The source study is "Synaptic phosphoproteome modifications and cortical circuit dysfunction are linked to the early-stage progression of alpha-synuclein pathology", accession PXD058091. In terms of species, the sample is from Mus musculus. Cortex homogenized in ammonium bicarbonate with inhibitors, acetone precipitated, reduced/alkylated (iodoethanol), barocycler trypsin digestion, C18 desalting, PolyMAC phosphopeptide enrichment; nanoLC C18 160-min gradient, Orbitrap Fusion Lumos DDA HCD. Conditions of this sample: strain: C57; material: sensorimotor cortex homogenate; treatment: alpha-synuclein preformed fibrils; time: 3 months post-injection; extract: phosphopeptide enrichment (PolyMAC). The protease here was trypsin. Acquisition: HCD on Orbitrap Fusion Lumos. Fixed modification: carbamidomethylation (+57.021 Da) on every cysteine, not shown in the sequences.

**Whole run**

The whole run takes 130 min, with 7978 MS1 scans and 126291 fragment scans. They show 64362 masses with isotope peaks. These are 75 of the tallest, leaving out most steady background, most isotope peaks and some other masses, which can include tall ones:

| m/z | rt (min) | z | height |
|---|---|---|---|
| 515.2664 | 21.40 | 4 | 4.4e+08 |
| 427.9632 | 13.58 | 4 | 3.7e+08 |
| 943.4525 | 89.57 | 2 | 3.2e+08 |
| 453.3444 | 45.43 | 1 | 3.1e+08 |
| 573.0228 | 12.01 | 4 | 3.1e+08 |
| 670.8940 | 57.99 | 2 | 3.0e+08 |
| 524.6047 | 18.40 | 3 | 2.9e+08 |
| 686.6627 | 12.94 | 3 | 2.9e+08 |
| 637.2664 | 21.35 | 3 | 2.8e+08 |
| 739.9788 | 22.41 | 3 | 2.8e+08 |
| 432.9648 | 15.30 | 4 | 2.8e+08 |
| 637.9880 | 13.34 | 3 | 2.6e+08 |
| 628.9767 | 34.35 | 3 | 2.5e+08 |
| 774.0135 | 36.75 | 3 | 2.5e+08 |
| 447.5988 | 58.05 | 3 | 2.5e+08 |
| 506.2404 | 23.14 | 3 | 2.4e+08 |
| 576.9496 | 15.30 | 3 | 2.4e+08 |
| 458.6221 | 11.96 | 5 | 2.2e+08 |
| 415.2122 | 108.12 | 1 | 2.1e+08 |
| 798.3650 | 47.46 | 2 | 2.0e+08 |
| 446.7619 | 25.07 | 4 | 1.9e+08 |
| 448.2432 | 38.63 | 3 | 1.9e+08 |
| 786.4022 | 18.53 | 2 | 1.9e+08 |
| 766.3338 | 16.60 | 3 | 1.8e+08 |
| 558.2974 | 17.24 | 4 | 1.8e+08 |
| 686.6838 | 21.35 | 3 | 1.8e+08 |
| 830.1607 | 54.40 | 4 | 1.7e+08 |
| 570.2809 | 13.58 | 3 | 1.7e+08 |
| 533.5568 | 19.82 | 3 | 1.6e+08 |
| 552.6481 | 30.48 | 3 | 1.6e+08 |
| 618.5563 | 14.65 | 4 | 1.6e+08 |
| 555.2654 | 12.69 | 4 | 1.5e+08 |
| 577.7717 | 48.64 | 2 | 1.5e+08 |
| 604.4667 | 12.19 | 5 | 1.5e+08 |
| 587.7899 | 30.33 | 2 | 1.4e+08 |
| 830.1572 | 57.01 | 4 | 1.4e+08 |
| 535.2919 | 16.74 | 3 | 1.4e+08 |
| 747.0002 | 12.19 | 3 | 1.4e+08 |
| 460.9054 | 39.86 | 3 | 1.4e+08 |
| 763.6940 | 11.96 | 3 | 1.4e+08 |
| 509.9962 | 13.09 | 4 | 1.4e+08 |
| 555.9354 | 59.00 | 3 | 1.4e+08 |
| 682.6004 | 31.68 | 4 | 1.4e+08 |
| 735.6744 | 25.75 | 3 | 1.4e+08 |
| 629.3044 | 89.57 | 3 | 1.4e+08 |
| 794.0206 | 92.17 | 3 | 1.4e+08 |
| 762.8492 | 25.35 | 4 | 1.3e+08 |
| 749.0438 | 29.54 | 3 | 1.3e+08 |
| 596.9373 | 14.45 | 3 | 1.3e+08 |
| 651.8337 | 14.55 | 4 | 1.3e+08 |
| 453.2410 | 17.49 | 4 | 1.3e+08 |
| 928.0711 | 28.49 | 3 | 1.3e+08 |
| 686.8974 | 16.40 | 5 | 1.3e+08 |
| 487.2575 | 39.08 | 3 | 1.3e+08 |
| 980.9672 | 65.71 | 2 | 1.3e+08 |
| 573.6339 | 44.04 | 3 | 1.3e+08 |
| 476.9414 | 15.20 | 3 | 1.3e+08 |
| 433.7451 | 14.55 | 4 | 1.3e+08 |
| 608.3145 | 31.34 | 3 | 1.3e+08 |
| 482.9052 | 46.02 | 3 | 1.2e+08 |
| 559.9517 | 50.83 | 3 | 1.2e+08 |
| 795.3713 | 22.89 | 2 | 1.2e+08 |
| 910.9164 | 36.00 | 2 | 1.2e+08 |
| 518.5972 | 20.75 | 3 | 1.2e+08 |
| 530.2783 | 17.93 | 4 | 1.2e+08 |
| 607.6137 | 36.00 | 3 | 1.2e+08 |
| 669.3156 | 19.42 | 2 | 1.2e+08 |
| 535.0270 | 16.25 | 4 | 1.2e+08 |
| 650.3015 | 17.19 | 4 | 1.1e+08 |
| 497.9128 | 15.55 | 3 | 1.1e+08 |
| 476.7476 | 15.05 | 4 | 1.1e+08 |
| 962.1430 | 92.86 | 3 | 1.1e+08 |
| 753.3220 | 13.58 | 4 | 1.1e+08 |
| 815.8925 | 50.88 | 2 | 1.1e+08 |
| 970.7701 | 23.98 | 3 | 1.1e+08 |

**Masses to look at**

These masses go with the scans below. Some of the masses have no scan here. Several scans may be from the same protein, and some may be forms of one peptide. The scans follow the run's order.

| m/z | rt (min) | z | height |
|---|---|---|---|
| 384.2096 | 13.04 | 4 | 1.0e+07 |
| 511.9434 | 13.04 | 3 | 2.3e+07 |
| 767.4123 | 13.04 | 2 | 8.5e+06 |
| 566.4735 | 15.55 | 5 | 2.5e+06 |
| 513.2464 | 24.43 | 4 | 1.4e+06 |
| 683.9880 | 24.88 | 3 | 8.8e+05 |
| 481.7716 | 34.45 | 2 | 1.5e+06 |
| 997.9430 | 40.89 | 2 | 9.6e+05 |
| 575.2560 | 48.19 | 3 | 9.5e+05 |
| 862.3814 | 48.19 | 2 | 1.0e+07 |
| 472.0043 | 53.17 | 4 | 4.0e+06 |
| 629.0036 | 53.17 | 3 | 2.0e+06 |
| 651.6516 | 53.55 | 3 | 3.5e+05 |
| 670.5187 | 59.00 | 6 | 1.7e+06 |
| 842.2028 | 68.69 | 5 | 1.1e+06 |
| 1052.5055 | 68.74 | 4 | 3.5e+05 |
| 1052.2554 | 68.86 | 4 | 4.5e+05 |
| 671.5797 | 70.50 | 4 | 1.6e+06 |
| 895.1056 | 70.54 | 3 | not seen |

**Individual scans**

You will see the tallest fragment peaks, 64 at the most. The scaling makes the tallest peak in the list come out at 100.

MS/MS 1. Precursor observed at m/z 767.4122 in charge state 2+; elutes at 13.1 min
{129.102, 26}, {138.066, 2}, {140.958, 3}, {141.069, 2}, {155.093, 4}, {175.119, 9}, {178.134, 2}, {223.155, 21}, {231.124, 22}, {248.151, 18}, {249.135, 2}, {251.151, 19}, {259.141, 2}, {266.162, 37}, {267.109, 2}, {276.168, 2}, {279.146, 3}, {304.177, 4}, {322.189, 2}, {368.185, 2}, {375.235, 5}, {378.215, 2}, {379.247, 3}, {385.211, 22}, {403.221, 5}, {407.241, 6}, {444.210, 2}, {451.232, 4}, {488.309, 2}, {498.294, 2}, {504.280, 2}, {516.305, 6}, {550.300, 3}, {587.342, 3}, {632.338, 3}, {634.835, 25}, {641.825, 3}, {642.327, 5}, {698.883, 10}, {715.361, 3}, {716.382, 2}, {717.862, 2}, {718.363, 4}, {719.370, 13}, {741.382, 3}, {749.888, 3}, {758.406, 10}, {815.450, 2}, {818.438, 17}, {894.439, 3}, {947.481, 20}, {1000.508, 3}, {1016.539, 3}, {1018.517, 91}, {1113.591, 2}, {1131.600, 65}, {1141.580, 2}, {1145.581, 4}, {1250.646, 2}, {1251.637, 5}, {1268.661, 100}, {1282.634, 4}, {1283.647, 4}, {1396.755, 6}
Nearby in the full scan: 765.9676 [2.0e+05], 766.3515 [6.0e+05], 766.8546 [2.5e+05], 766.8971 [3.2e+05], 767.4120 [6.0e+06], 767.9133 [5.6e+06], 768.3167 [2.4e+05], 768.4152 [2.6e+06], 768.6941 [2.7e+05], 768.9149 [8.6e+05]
Leading candidate: HKHIAEVSQEVTR (confident)
Annotated peaks: 1268.66 = y11, 1018.52 = y9, 1131.60 = y10, 266.16 = b2, 634.84 = y11(2+), 385.21 = b3-H2O, 223.16 = internal HI-CO, 947.48 = y8, 251.15 = internal HI, 248.15 = b2-H2O, 818.44 = y7, 719.37 = y6, 698.88 = y12(2+), 758.41 = parent-H2O(2+), 175.12 = y1, 516.31 = b4, 1396.76 = y12, 375.24 = y3, 403.22 = b3, 1251.64 = y11-NH3, 451.23 = internal HIAE, 632.34 = y5, 379.25 = internal KHI, 1000.51 = y9-H2O, 587.34 = b5, 498.29 = b4-H2O, 322.19 = internal HIA, 1250.65 = y11-H2O, 249.14 = b2-NH3, 276.17 = y2, 716.38 = b6, 504.28 = y4, 1141.58 = b10-H2O, 259.14 = y2-NH3, 1113.59 = y10-H2O, 488.31 = a4, 444.21 = internal EVSQ, 815.45 = b7

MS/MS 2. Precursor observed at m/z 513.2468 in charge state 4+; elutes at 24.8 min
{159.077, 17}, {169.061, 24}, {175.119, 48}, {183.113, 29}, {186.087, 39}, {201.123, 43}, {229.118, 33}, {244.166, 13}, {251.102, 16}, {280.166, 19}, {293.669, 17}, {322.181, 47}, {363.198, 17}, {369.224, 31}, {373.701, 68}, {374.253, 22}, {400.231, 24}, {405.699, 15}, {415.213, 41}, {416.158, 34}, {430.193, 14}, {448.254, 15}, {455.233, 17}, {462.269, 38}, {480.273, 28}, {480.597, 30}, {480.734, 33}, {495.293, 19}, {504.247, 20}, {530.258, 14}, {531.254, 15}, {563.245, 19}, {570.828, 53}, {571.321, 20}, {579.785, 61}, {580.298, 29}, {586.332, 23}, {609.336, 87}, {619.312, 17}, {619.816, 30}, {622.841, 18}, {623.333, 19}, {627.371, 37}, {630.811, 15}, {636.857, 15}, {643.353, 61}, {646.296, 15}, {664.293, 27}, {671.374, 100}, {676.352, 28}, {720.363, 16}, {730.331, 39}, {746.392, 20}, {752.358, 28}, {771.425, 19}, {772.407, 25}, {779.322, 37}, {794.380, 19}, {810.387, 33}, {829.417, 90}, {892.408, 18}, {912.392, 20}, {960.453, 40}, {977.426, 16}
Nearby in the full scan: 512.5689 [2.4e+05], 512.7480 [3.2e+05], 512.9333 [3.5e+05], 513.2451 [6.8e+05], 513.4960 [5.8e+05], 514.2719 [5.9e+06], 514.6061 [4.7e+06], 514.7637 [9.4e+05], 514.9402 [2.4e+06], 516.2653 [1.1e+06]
Leading candidate: LDAYKADDPTMGEGPDKAR (confident)
Annotated peaks: 829.42 = y8, 579.79 = y11(2+), 643.35 = y6, 175.12 = y1, 322.18 = y6(2+), 201.12 = a2, 415.21 = y8(2+), 960.45 = y9, 730.33 = y14(2+), 229.12 = b2, 480.73 = y9(2+), 586.33 = y5, 374.25 = y3, 794.38 = y15(2+), 892.41 = b8, 293.67 = y5(2+), 531.25 = y10(2+), 646.30 = y18(3+), 430.19 = internal KADD

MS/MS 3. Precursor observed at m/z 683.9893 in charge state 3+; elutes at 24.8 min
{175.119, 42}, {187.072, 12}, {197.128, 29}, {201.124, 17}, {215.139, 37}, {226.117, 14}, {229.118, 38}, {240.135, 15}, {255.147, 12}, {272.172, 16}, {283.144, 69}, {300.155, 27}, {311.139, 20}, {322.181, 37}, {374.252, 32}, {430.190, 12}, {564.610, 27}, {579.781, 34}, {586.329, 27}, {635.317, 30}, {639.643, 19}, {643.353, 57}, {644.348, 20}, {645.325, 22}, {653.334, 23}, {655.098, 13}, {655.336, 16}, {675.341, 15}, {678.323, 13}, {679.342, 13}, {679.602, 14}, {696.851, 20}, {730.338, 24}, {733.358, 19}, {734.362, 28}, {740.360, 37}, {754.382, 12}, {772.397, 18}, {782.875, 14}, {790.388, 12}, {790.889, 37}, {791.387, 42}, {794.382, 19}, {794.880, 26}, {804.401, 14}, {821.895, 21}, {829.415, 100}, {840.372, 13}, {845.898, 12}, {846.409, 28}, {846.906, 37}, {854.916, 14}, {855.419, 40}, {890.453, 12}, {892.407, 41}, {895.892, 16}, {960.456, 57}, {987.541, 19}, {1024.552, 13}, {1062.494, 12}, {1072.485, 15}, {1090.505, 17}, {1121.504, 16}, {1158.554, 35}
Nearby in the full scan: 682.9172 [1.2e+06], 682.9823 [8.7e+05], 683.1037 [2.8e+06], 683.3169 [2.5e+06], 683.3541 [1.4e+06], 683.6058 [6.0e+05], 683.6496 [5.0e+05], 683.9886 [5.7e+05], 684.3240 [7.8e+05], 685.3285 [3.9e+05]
Same neutral mass as scan 2, in a different charge state and at about the same time. Shared peaks include scan 2's y5, y6, y6(2+), y8, y9, y11(2+), y14(2+) and y15(2+).
Leading candidate: LDAYKADDPTMGEGPDKAR (confident)
Annotated peaks: 829.42 = y8, 643.35 = y6, 960.46 = y9, 175.12 = y1, 892.41 = b8, 229.12 = b2, 322.18 = y6(2+), 1158.55 = y11, 579.78 = y11(2+), 374.25 = y3, 586.33 = y5, 300.16 = b3, 794.88 = y15(2+) 13C, 730.34 = y14(2+), 645.33 = b6-NH3, 644.35 = b6-H2O, 794.38 = y15(2+), 772.40 = y7, 201.12 = a2, 1090.51 = b10, 1072.49 = b10-H2O, 678.32 = parent-NH3(3+), 430.19 = internal KADD, 754.38 = y7-H2O, 187.07 = internal DA

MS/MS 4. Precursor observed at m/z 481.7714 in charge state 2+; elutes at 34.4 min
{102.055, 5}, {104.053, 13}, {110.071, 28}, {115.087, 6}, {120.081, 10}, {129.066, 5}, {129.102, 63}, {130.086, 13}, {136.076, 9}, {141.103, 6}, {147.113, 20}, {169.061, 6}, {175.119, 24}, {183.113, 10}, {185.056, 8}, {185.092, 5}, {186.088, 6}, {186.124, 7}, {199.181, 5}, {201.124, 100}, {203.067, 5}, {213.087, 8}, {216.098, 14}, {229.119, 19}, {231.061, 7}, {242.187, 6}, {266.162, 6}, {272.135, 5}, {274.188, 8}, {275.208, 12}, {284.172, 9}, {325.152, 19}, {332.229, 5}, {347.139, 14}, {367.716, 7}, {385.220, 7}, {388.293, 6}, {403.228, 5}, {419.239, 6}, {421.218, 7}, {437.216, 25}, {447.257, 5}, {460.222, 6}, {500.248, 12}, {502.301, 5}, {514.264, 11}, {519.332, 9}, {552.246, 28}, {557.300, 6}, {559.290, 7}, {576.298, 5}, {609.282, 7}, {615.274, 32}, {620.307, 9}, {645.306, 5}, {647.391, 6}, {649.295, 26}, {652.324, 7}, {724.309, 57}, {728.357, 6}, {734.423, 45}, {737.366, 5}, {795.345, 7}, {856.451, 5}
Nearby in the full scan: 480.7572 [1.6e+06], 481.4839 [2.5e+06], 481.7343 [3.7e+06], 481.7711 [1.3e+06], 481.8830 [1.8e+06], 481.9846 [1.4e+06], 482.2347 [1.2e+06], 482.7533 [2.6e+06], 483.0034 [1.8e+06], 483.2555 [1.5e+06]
Leading candidate: DLSQMLKK (confident)
Annotated peaks: 201.12 = a2, 129.10 = y1-H2O, 734.42 = y6, 147.11 = y1, 229.12 = b2, 347.14 = internal SQM, 130.09 = y1-NH3, 104.05 = imm M, 275.21 = y2, 519.33 = y4, 367.72 = y6(2+), 460.22 = internal LSQM, 388.29 = y3, 647.39 = y5
Another precursor seems to contribute: RYTMGDAPDFDR (3+), giving 175.12 = y1, 421.22 = b3, 437.22 = y3, 552.25 = y4, 609.28 = b5, 649.30 = y5, 724.31 = b6, 795.35 = b7

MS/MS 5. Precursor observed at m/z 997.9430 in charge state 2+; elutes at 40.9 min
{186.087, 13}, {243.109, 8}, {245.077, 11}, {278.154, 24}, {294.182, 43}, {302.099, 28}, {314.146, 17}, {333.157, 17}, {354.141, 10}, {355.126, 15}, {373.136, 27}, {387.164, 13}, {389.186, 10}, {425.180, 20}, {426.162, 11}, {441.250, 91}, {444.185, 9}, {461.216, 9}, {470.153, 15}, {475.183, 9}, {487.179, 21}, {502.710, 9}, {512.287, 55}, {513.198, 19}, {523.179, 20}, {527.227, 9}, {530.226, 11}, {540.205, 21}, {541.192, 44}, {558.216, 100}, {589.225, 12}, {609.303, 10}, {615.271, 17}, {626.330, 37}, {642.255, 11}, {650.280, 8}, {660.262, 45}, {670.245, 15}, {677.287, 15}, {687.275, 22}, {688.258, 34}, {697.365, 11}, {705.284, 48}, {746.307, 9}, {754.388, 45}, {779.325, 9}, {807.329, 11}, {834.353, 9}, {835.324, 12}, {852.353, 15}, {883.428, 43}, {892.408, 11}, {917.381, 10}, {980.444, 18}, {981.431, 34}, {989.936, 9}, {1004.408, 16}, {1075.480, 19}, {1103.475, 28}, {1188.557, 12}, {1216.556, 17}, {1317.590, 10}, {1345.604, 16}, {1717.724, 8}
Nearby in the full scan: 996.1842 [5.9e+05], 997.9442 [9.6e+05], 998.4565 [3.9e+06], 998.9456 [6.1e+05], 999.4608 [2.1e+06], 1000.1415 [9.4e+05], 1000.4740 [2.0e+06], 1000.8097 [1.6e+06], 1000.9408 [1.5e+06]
Leading candidate: N(deam)RDVEMGNSVIEENEMK (confident)
Annotated peaks: 1103.48 = b10, 278.15 = y2, 1075.48 = a10, 1216.56 = b11, 615.27 = b5, 1004.41 = b9, 1345.60 = b12, 387.16 = b3, 892.41 = y7, 917.38 = b8, 389.19 = y3-H2O, 779.33 = y6, 502.71 = b9(2+), 746.31 = b6, 1717.72 = b15, 650.28 = y5

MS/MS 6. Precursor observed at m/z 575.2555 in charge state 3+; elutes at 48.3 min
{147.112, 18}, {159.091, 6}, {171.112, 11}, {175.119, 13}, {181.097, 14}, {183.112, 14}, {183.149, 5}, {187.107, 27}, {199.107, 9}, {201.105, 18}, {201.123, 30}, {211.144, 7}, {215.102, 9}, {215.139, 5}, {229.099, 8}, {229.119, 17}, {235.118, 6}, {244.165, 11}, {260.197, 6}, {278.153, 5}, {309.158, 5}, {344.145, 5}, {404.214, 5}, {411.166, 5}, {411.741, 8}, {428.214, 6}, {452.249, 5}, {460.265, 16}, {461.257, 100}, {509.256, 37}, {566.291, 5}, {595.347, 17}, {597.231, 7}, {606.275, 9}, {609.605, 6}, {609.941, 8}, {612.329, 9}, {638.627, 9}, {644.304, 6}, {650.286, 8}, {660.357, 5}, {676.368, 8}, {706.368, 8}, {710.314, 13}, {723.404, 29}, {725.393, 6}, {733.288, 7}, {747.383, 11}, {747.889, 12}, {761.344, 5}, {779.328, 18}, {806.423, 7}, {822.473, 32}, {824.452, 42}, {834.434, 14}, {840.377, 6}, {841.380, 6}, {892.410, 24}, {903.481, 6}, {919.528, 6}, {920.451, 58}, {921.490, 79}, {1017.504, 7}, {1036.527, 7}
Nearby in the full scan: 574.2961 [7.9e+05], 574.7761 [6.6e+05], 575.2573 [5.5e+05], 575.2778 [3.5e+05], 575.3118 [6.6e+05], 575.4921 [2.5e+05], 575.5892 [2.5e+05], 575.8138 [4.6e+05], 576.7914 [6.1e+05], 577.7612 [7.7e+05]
Compared with scan 5, this peptide measures about 271.13 Da lighter. Recurring here: that scan's y2, y5, y6 and y7. Moved by the same mass: that scan's b5 to 344.15 (b3 here), b9 to 733.29 (b7 here).
Leading candidate: DVEMGNSVIEENEMK (probable)
Annotated peaks: 187.11 = a2, 892.41 = y7, 779.33 = y6, 147.11 = y1, 215.10 = b2, 650.29 = y5, 733.29 = b7, 278.15 = y2, 344.15 = b3
Another precursor seems to contribute: LDPTQTSFLK (2+), giving 229.12 = b2, 260.20 = y2, 595.35 = y5, 723.40 = y6, 824.45 = y7, 1036.53 = y9

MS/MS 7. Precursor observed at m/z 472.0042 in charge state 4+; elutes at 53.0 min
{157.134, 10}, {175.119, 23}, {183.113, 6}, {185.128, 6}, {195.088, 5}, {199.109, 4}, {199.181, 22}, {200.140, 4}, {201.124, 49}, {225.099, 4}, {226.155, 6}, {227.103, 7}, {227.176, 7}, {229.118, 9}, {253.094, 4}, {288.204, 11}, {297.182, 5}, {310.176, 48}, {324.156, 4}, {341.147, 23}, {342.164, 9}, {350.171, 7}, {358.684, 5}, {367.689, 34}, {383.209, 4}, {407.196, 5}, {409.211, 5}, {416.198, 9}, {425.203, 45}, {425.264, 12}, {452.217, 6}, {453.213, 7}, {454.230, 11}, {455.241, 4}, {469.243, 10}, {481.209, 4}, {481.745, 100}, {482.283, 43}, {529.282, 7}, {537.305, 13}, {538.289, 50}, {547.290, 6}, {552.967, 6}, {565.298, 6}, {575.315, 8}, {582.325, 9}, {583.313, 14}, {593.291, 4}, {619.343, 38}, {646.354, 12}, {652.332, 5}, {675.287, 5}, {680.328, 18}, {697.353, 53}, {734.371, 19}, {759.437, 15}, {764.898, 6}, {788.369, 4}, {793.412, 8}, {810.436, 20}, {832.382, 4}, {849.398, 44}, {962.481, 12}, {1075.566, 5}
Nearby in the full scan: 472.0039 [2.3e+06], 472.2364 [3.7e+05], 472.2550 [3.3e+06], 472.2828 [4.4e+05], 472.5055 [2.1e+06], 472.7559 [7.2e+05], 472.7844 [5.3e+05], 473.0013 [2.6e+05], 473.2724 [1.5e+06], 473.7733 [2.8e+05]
Leading candidate: DLKPENILLDDHGHIR (confident)
Annotated peaks: 481.75 = y8(2+), 697.35 = b6, 538.29 = y9(2+), 201.12 = a2, 310.18 = y5(2+), 425.20 = y7(2+), 849.40 = y7, 482.28 = y4, 619.34 = y5, 367.69 = y6(2+), 341.15 = internal PEN, 175.12 = y1, 199.18 = internal IL-CO, 810.44 = b7, 734.37 = y6, 680.33 = b6-NH3, 583.31 = b5, 425.26 = y3, 962.48 = y8, 454.23 = internal PENI, 288.20 = y2, 469.24 = internal KPEN, 229.12 = b2, 416.20 = y7-H2O(2+), 793.41 = b7-NH3, 227.10 = internal PE, 227.18 = internal IL, 529.28 = y9-H2O(2+), 565.30 = b5-H2O, 764.90 = y13(2+), 552.97 = y14(3+), 226.16 = internal KP, 358.68 = y6-H2O(2+), 195.09 = internal HG, 1075.57 = y9, 253.09 = internal DH, 225.10 = internal DH-CO, 481.21 = internal LDDH, 199.11 = internal PE-CO

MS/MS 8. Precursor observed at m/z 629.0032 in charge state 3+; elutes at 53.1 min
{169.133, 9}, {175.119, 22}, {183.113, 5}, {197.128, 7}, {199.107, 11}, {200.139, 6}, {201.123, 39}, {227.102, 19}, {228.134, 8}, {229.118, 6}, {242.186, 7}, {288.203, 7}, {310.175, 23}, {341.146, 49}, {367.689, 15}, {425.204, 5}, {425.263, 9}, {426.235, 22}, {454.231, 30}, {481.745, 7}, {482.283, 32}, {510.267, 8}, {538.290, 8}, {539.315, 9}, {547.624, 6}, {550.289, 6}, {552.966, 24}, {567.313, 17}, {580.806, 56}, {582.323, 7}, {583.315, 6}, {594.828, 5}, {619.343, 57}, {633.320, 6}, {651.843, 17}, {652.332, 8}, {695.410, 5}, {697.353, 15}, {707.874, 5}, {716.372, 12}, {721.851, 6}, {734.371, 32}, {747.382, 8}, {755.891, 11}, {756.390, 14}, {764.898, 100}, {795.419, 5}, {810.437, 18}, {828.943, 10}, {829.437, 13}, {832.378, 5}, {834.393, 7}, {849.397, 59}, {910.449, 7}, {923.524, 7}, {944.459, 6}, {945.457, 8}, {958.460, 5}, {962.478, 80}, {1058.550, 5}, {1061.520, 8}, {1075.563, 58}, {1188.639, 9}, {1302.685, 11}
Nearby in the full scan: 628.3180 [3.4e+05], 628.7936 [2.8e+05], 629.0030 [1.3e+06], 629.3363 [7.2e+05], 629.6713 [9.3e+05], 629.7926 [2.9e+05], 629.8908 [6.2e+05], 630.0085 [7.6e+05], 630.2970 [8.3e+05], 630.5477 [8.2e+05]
The same neutral mass as scan 7, at another charge and at about the same time. The peaks in common include scan 7's y7, y7(2+), y8, y8(2+), y9, y9(2+), y13(2+) and y14(3+).
Leading candidate: DLKPENILLDDHGHIR (confident)
Annotated peaks: 764.90 = y13(2+), 962.48 = y8, 849.40 = y7, 1075.56 = y9, 619.34 = y5, 341.15 = internal PEN, 201.12 = a2, 482.28 = y4, 734.37 = y6, 454.23 = internal PENI, 552.97 = y14(3+), 310.18 = y5(2+), 175.12 = y1, 227.10 = internal PE, 810.44 = b7, 567.31 = b10-H2O(2+), 697.35 = b6, 367.69 = y6(2+), 756.39 = y13-NH3(2+), 716.37 = y12(2+), 755.89 = y13-H2O(2+), 199.11 = internal PE-CO, 1302.69 = y11, 828.94 = y14(2+), 425.26 = y3, 1188.64 = y10, 510.27 = y13(3+), 945.46 = y8-NH3, 228.13 = internal NI, 538.29 = y9(2+), 288.20 = y2, 923.52 = b8, 481.75 = y8(2+), 242.19 = internal LK, 583.32 = b5, 229.12 = b2, 200.14 = internal NI-CO, 425.20 = y7(2+), 594.83 = y10(2+), 832.38 = y7-NH3

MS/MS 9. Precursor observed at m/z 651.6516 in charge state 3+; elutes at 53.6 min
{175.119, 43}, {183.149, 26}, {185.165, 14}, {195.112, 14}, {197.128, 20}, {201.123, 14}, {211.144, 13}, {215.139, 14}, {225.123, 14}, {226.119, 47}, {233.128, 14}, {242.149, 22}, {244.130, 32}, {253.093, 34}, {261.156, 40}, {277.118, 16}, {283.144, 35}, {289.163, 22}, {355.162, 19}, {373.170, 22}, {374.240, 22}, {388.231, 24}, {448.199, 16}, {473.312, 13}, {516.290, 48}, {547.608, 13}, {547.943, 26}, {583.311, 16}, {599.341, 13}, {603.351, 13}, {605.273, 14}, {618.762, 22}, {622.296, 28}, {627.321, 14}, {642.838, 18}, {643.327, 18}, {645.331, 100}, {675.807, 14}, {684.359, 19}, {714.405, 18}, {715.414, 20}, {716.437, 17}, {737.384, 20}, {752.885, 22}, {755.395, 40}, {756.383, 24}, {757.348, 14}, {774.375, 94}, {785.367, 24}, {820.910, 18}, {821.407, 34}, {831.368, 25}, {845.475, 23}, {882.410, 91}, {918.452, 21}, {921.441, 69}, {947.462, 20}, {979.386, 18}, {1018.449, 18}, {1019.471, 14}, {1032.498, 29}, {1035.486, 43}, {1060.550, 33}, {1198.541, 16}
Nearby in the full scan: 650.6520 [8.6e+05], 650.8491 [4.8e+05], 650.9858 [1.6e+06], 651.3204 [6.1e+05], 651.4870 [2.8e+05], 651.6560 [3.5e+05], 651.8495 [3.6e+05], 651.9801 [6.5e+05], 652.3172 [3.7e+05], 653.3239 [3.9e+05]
Leading candidate: DKEPLTAYNFEEQVNR (confident)
Annotated peaks: 645.33 = y5, 774.38 = y6, 921.44 = y7, 516.29 = y4, 226.12 = b2-H2O, 175.12 = y1, 1035.49 = y8, 755.40 = b7, 244.13 = b2, 1032.50 = b9, 183.15 = internal PL-CO, 388.23 = y3, 373.17 = b3, 289.16 = y2, 918.45 = b8, 197.13 = internal LT-H2O, 737.38 = b7-H2O, 355.16 = b3-H2O, 684.36 = b6, 1018.45 = y8-NH3, 583.31 = b5, 1198.54 = y9, 277.12 = internal FE, 627.32 = y5-H2O, 215.14 = internal LT, 757.35 = y6-NH3, 211.14 = internal PL

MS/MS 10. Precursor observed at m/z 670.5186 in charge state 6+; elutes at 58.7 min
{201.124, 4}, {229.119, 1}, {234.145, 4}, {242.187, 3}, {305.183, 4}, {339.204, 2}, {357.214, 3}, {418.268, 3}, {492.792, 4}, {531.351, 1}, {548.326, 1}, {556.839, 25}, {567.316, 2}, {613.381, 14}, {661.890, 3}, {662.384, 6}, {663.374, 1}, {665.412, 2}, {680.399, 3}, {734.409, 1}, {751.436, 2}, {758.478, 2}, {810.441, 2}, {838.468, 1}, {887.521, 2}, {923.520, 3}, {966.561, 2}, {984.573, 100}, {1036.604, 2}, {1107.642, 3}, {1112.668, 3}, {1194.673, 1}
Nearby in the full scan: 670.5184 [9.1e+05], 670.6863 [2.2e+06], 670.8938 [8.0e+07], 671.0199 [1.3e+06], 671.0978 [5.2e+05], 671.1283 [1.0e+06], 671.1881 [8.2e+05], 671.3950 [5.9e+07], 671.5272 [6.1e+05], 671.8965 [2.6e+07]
Leading candidate: DLKPENILLDDHGHIRIS(ph)DLGLAVHVPEGQT(ph)IKGR as its M+2 isotope (possible)
Annotated peaks: 201.12 = a2, 357.21 = b3, 923.52 = b8, 1036.60 = b9, 339.20 = b3-H2O, 567.32 = b10-H2O(2+), 810.44 = b7, 229.12 = b2

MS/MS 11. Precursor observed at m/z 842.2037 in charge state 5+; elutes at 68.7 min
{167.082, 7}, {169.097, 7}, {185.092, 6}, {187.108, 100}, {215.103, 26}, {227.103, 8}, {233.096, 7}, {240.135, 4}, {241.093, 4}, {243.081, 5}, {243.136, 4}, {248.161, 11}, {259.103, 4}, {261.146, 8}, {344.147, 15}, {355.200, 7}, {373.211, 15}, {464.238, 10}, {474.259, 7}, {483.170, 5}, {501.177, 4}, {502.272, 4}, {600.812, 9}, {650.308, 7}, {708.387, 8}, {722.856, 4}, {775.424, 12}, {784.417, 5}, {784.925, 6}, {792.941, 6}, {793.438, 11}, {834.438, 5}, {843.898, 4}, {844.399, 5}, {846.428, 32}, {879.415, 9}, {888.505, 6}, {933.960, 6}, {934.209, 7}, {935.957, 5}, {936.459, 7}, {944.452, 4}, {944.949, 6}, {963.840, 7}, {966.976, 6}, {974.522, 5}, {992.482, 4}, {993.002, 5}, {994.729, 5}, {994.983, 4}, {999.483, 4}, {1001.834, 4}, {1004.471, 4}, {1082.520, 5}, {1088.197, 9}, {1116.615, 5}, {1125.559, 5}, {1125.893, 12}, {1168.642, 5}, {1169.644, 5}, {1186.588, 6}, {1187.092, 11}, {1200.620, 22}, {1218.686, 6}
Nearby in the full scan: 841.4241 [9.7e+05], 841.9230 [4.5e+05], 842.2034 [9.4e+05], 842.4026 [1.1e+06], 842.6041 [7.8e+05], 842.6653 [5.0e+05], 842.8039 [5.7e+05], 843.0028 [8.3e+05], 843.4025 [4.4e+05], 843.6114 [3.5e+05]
Leading candidate: DVEMGNSVIEENEMKKPYQLIAQDNEPEKPVADSETK as its M+2 isotope (unlikely); DVEMGN(deam)SVIEENEMKKPYQLIAQDNEPEKPVADSETK as its M+1 isotope (unlikely); DVEMGNSVIEEN(deam)EMKKPYQLIAQDNEPEKPVADSETK as its M+1 isotope (unlikely)
Annotated peaks, taking the likeliest candidate: 187.11 = a2, 846.43 = y8, 215.10 = b2, 1200.62 = y11, 344.15 = b3, 248.16 = y2, 1187.09 = y21(2+) 13C, 464.24 = y4, 600.81 = y11(2+), 879.42 = y16(2+), 227.10 = internal EP, 936.46 = y17(2+) 13C, 650.31 = y6, 355.20 = internal PEK, 1186.59 = y21(2+), 974.52 = y9, 844.40 = y15(2+) 13C, 935.96 = y17(2+), 241.09 = internal GNS-H2O, 243.14 = internal IE, 502.27 = internal PYQL, 259.10 = internal GNS, 843.90 = y15(2+)

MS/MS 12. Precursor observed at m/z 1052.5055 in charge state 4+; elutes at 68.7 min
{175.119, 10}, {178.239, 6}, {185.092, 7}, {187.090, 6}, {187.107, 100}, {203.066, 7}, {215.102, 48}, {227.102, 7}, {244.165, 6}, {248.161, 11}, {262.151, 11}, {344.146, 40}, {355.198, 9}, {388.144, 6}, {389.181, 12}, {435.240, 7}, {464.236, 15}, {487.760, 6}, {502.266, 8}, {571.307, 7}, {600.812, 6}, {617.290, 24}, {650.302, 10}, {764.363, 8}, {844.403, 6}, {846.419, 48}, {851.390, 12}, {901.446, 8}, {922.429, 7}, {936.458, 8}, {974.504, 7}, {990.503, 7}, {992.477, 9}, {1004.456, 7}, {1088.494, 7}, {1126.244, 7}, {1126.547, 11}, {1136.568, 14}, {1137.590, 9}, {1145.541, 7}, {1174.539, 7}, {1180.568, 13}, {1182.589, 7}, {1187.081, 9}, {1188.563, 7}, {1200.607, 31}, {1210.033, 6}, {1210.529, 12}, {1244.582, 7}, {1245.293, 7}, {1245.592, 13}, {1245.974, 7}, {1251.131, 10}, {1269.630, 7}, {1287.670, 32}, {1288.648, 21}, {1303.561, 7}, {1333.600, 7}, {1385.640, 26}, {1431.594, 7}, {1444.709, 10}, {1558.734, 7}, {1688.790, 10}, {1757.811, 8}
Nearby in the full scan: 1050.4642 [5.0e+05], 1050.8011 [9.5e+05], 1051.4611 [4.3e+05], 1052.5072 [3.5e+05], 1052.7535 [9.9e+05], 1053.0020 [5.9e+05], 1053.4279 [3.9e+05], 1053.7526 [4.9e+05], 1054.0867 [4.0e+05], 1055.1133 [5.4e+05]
Leading candidate: DVEMGNSVIEENEMKKPYQLIAQDNEPEKPVADSETK as its M+2 isotope (possible); DVEMGNSVIEENEMKKPYQLIAQDN(deam)EPEKPVADSETK as its M+1 isotope (unlikely); DVEMGNSVIEENEMKKPYQ(deam)LIAQDNEPEKPVADSETK as its M+1 isotope (unlikely); DVEMGNSVIEENEMKKPYQLIAQ(deam)DNEPEKPVADSETK as its M+1 isotope (unlikely)
Annotated peaks, taking the likeliest candidate: 187.11 = a2, 215.10 = b2, 846.42 = y8, 344.15 = b3, 1200.61 = y11, 464.24 = y4, 389.18 = internal PYQ, 248.16 = y2, 1444.71 = y25(2+), 650.30 = y6, 1251.13 = b22-H2O(2+), 355.20 = internal PEK, 502.27 = internal PYQL, 1757.81 = y16, 227.10 = internal EP, 1558.73 = y14, 974.50 = y9, 203.07 = internal DS, 1182.59 = y11-H2O, 487.76 = y9(2+), 600.81 = y11(2+)

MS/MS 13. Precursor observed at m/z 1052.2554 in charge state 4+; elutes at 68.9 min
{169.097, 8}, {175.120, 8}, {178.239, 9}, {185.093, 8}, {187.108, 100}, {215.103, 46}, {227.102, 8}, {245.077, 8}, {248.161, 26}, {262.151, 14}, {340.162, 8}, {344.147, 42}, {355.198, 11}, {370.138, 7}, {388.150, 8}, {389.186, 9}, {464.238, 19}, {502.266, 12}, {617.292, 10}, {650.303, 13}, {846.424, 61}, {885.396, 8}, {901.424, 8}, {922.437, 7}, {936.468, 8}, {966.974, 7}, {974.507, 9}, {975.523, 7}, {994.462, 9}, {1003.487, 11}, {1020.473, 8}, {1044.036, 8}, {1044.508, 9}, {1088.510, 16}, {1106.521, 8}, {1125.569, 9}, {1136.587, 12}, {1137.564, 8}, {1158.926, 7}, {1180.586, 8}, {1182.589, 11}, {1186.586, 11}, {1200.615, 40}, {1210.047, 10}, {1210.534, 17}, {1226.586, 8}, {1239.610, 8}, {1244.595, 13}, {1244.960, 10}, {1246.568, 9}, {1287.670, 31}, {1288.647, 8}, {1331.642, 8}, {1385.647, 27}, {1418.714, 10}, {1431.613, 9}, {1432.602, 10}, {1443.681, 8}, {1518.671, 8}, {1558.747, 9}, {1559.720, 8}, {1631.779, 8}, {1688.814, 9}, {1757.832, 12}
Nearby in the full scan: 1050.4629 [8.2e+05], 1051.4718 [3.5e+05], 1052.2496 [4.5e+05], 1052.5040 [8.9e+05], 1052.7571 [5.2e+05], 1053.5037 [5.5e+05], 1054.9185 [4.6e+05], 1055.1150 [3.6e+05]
Leading candidate: DVEMGNSVIEENEMKKPYQLIAQDNEPEKPVADSETK as its M+1 isotope (likely); DVEMGN(deam)SVIEENEMKKPYQLIAQDNEPEKPVADSETK (unlikely); DVEMGNSVIEEN(deam)EMKKPYQLIAQDNEPEKPVADSETK (unlikely)
Annotated peaks, taking the likeliest candidate: 187.11 = a2, 846.42 = y8, 215.10 = b2, 344.15 = b3, 1200.62 = y11, 248.16 = y2, 464.24 = y4, 650.30 = y6, 1757.83 = y16, 502.27 = internal PYQL, 355.20 = internal PEK, 1186.59 = y21(2+), 1182.59 = y11-H2O, 974.51 = y9, 1558.75 = y14, 389.19 = internal EMK, 1044.51 = y27(3+), 1443.68 = y13, 227.10 = internal EP

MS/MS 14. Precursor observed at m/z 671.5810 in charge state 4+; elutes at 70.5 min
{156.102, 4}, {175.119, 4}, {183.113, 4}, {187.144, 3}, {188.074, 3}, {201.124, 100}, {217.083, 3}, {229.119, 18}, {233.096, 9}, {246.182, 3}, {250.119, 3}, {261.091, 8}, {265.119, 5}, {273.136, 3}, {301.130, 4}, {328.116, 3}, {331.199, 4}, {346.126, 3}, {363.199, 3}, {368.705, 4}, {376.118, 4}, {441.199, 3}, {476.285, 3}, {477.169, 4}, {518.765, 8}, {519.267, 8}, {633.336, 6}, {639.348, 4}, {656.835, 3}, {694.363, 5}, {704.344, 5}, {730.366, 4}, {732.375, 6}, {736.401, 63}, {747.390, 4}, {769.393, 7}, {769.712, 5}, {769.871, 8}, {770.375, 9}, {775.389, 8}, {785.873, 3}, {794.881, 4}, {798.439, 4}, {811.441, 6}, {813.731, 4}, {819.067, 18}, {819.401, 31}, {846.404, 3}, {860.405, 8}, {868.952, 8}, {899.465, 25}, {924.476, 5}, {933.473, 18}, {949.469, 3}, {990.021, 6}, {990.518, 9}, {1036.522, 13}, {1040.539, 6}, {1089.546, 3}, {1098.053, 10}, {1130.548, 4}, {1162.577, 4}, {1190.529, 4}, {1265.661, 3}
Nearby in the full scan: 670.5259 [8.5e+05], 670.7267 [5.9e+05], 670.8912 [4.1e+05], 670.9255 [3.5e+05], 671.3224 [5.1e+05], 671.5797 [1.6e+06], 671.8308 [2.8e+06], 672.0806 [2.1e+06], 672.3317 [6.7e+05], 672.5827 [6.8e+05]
Leading candidate: DIMEDTIEDKLDTKHYPYISTR (confident)
Annotated peaks: 201.12 = a2, 736.40 = y6, 819.40 = y20(3+) 13C, 899.47 = y7, 819.07 = y20(3+), 229.12 = b2, 933.47 = y15(2+), 1036.52 = y8, 1098.05 = y18(2+), 233.10 = internal ME-CO, 990.52 = y16(2+) 13C, 868.95 = y14(2+), 261.09 = internal ME, 519.27 = y8(2+) 13C, 775.39 = y19(3+), 518.77 = y8(2+), 811.44 = y13(2+), 990.02 = y16(2+), 1040.54 = y17(2+), 633.34 = y10(2+), 732.38 = y18(3+), 924.48 = y15-H2O(2+), 477.17 = internal MEDT, 376.12 = internal MED, 301.13 = internal HY, 747.39 = y12(2+), 1190.53 = b10, 1162.58 = y19(2+), 639.35 = y5, 368.71 = y6(2+), 175.12 = y1, 1089.55 = y18-NH3(2+), 363.20 = y3, 476.29 = y4, 273.14 = internal HY-CO, 1265.66 = y10, 346.13 = internal EDT, 328.12 = internal EDT-H2O, 217.08 = internal DT

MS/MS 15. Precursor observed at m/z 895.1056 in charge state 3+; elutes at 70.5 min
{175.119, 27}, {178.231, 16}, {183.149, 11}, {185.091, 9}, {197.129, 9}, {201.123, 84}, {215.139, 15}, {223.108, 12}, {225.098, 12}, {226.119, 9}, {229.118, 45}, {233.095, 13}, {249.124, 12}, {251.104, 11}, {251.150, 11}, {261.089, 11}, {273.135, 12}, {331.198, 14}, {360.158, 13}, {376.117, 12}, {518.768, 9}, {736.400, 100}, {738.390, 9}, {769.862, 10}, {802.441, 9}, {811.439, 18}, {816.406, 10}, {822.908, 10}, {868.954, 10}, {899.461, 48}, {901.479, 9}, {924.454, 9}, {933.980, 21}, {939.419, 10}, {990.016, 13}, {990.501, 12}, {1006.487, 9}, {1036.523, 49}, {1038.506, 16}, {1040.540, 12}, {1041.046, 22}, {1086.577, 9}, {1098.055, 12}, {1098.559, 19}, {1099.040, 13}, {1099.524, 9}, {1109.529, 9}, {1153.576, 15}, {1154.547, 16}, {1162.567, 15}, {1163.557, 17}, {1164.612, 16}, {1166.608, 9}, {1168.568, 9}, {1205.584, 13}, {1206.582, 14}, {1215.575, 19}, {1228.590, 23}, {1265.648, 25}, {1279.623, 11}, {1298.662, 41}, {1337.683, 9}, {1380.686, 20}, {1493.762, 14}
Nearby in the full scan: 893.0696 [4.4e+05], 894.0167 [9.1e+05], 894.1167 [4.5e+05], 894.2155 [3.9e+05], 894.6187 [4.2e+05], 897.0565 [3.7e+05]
Same neutral mass as scan 14, in a different charge state and at about the same time. Shared peaks include scan 14's y8(2+), y10, y13(2+), y14(2+), y16(2+), y17(2+), y18(2+) and y19(2+).
Leading candidate: DIMEDTIEDKLDTKHYPYISTR (confident)
Annotated peaks: 736.40 = y6, 201.12 = a2, 1036.52 = y8, 899.46 = y7, 229.12 = b2, 175.12 = y1, 1265.65 = y10, 1041.05 = y17(2+) 13C, 1380.69 = y11, 1098.56 = y18(2+) 13C, 811.44 = y13(2+), 1164.61 = y9, 1153.58 = y19-H2O(2+), 1162.57 = y19(2+), 215.14 = internal TI, 1493.76 = y12, 360.16 = b3, 233.10 = internal ME-CO, 990.02 = y16(2+), 1098.06 = y18(2+), 376.12 = internal MED, 1040.54 = y17(2+), 261.09 = internal ME, 868.95 = y14(2+), 802.44 = y13-H2O(2+), 738.39 = y12-H2O(2+), 518.77 = y8(2+), 197.13 = internal TI-H2O

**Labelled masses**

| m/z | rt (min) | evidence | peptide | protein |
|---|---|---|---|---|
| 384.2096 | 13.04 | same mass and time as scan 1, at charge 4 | HKHIAEVSQEVTR | Stxbp1 |
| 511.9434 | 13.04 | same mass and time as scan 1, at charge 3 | HKHIAEVSQEVTR | Stxbp1 |
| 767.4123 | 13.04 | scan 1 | HKHIAEVSQEVTR | Stxbp1 |
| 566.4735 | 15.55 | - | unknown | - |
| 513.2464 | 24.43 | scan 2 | LDAYKADDPTMGEGPDKAR | Stxbp1 |
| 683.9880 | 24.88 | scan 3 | LDAYKADDPTMGEGPDKAR | Stxbp1 |
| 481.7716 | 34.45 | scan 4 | DLSQMLKK | Stxbp1 |
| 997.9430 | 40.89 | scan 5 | N(deam)RDVEMGNSVIEENEMK | Slc1a3 |
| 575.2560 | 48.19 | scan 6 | DVEMGNSVIEENEMK | Slc1a3 |
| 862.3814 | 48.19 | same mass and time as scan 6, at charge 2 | DVEMGNSVIEENEMK | Slc1a3 |
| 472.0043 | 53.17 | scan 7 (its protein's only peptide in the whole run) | DLKPENILLDDHGHIR | GRK6 (or a close relative) (rests on one peptide) |
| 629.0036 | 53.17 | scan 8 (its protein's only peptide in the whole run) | DLKPENILLDDHGHIR | GRK6 (or a close relative) (rests on one peptide) |
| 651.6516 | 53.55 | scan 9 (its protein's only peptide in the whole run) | DKEPLTAYNFEEQVNR | Minpp1 (rests on one peptide) |
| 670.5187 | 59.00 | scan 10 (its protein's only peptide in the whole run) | DLKPENILLDDHGHIRIS(ph)DLGLAVHVPEGQT(ph)IKGR as its M+2 isotope (uncertain) | GRK6, if the peptide is right (rests on one peptide) |
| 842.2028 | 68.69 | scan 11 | DVEMGNSVIEENEMKKPYQLIAQDNEPEKPVADSETK as its M+2 isotope (uncertain) | Slc1a3 |
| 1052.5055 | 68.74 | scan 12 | DVEMGNSVIEENEMKKPYQLIAQDNEPEKPVADSETK as its M+2 isotope (only a guess) | Slc1a3, if the peptide is right |
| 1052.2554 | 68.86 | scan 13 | DVEMGNSVIEENEMKKPYQLIAQDNEPEKPVADSETK as its M+1 isotope (uncertain) | Slc1a3 |
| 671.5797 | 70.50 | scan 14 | DIMEDTIEDKLDTKHYPYISTR | Stxbp1 |
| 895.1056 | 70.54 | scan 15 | DIMEDTIEDKLDTKHYPYISTR | Stxbp1 |

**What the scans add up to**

- Scans 1, 2, 3, 4, 14 and 15: 4 peptides of Syntaxin-binding protein 1 (Stxbp1, O08599). These scans cover residues 209-227, 293-305, 326-333 and 484-505 of its 594 residues.
- Scans 5, 6, 11 and 13: 3 peptides of Excitatory amino acid transporter 1 (Slc1a3, P56564). These scans cover residues 504-542 of its 543 residues. Scan 12 may belong here too.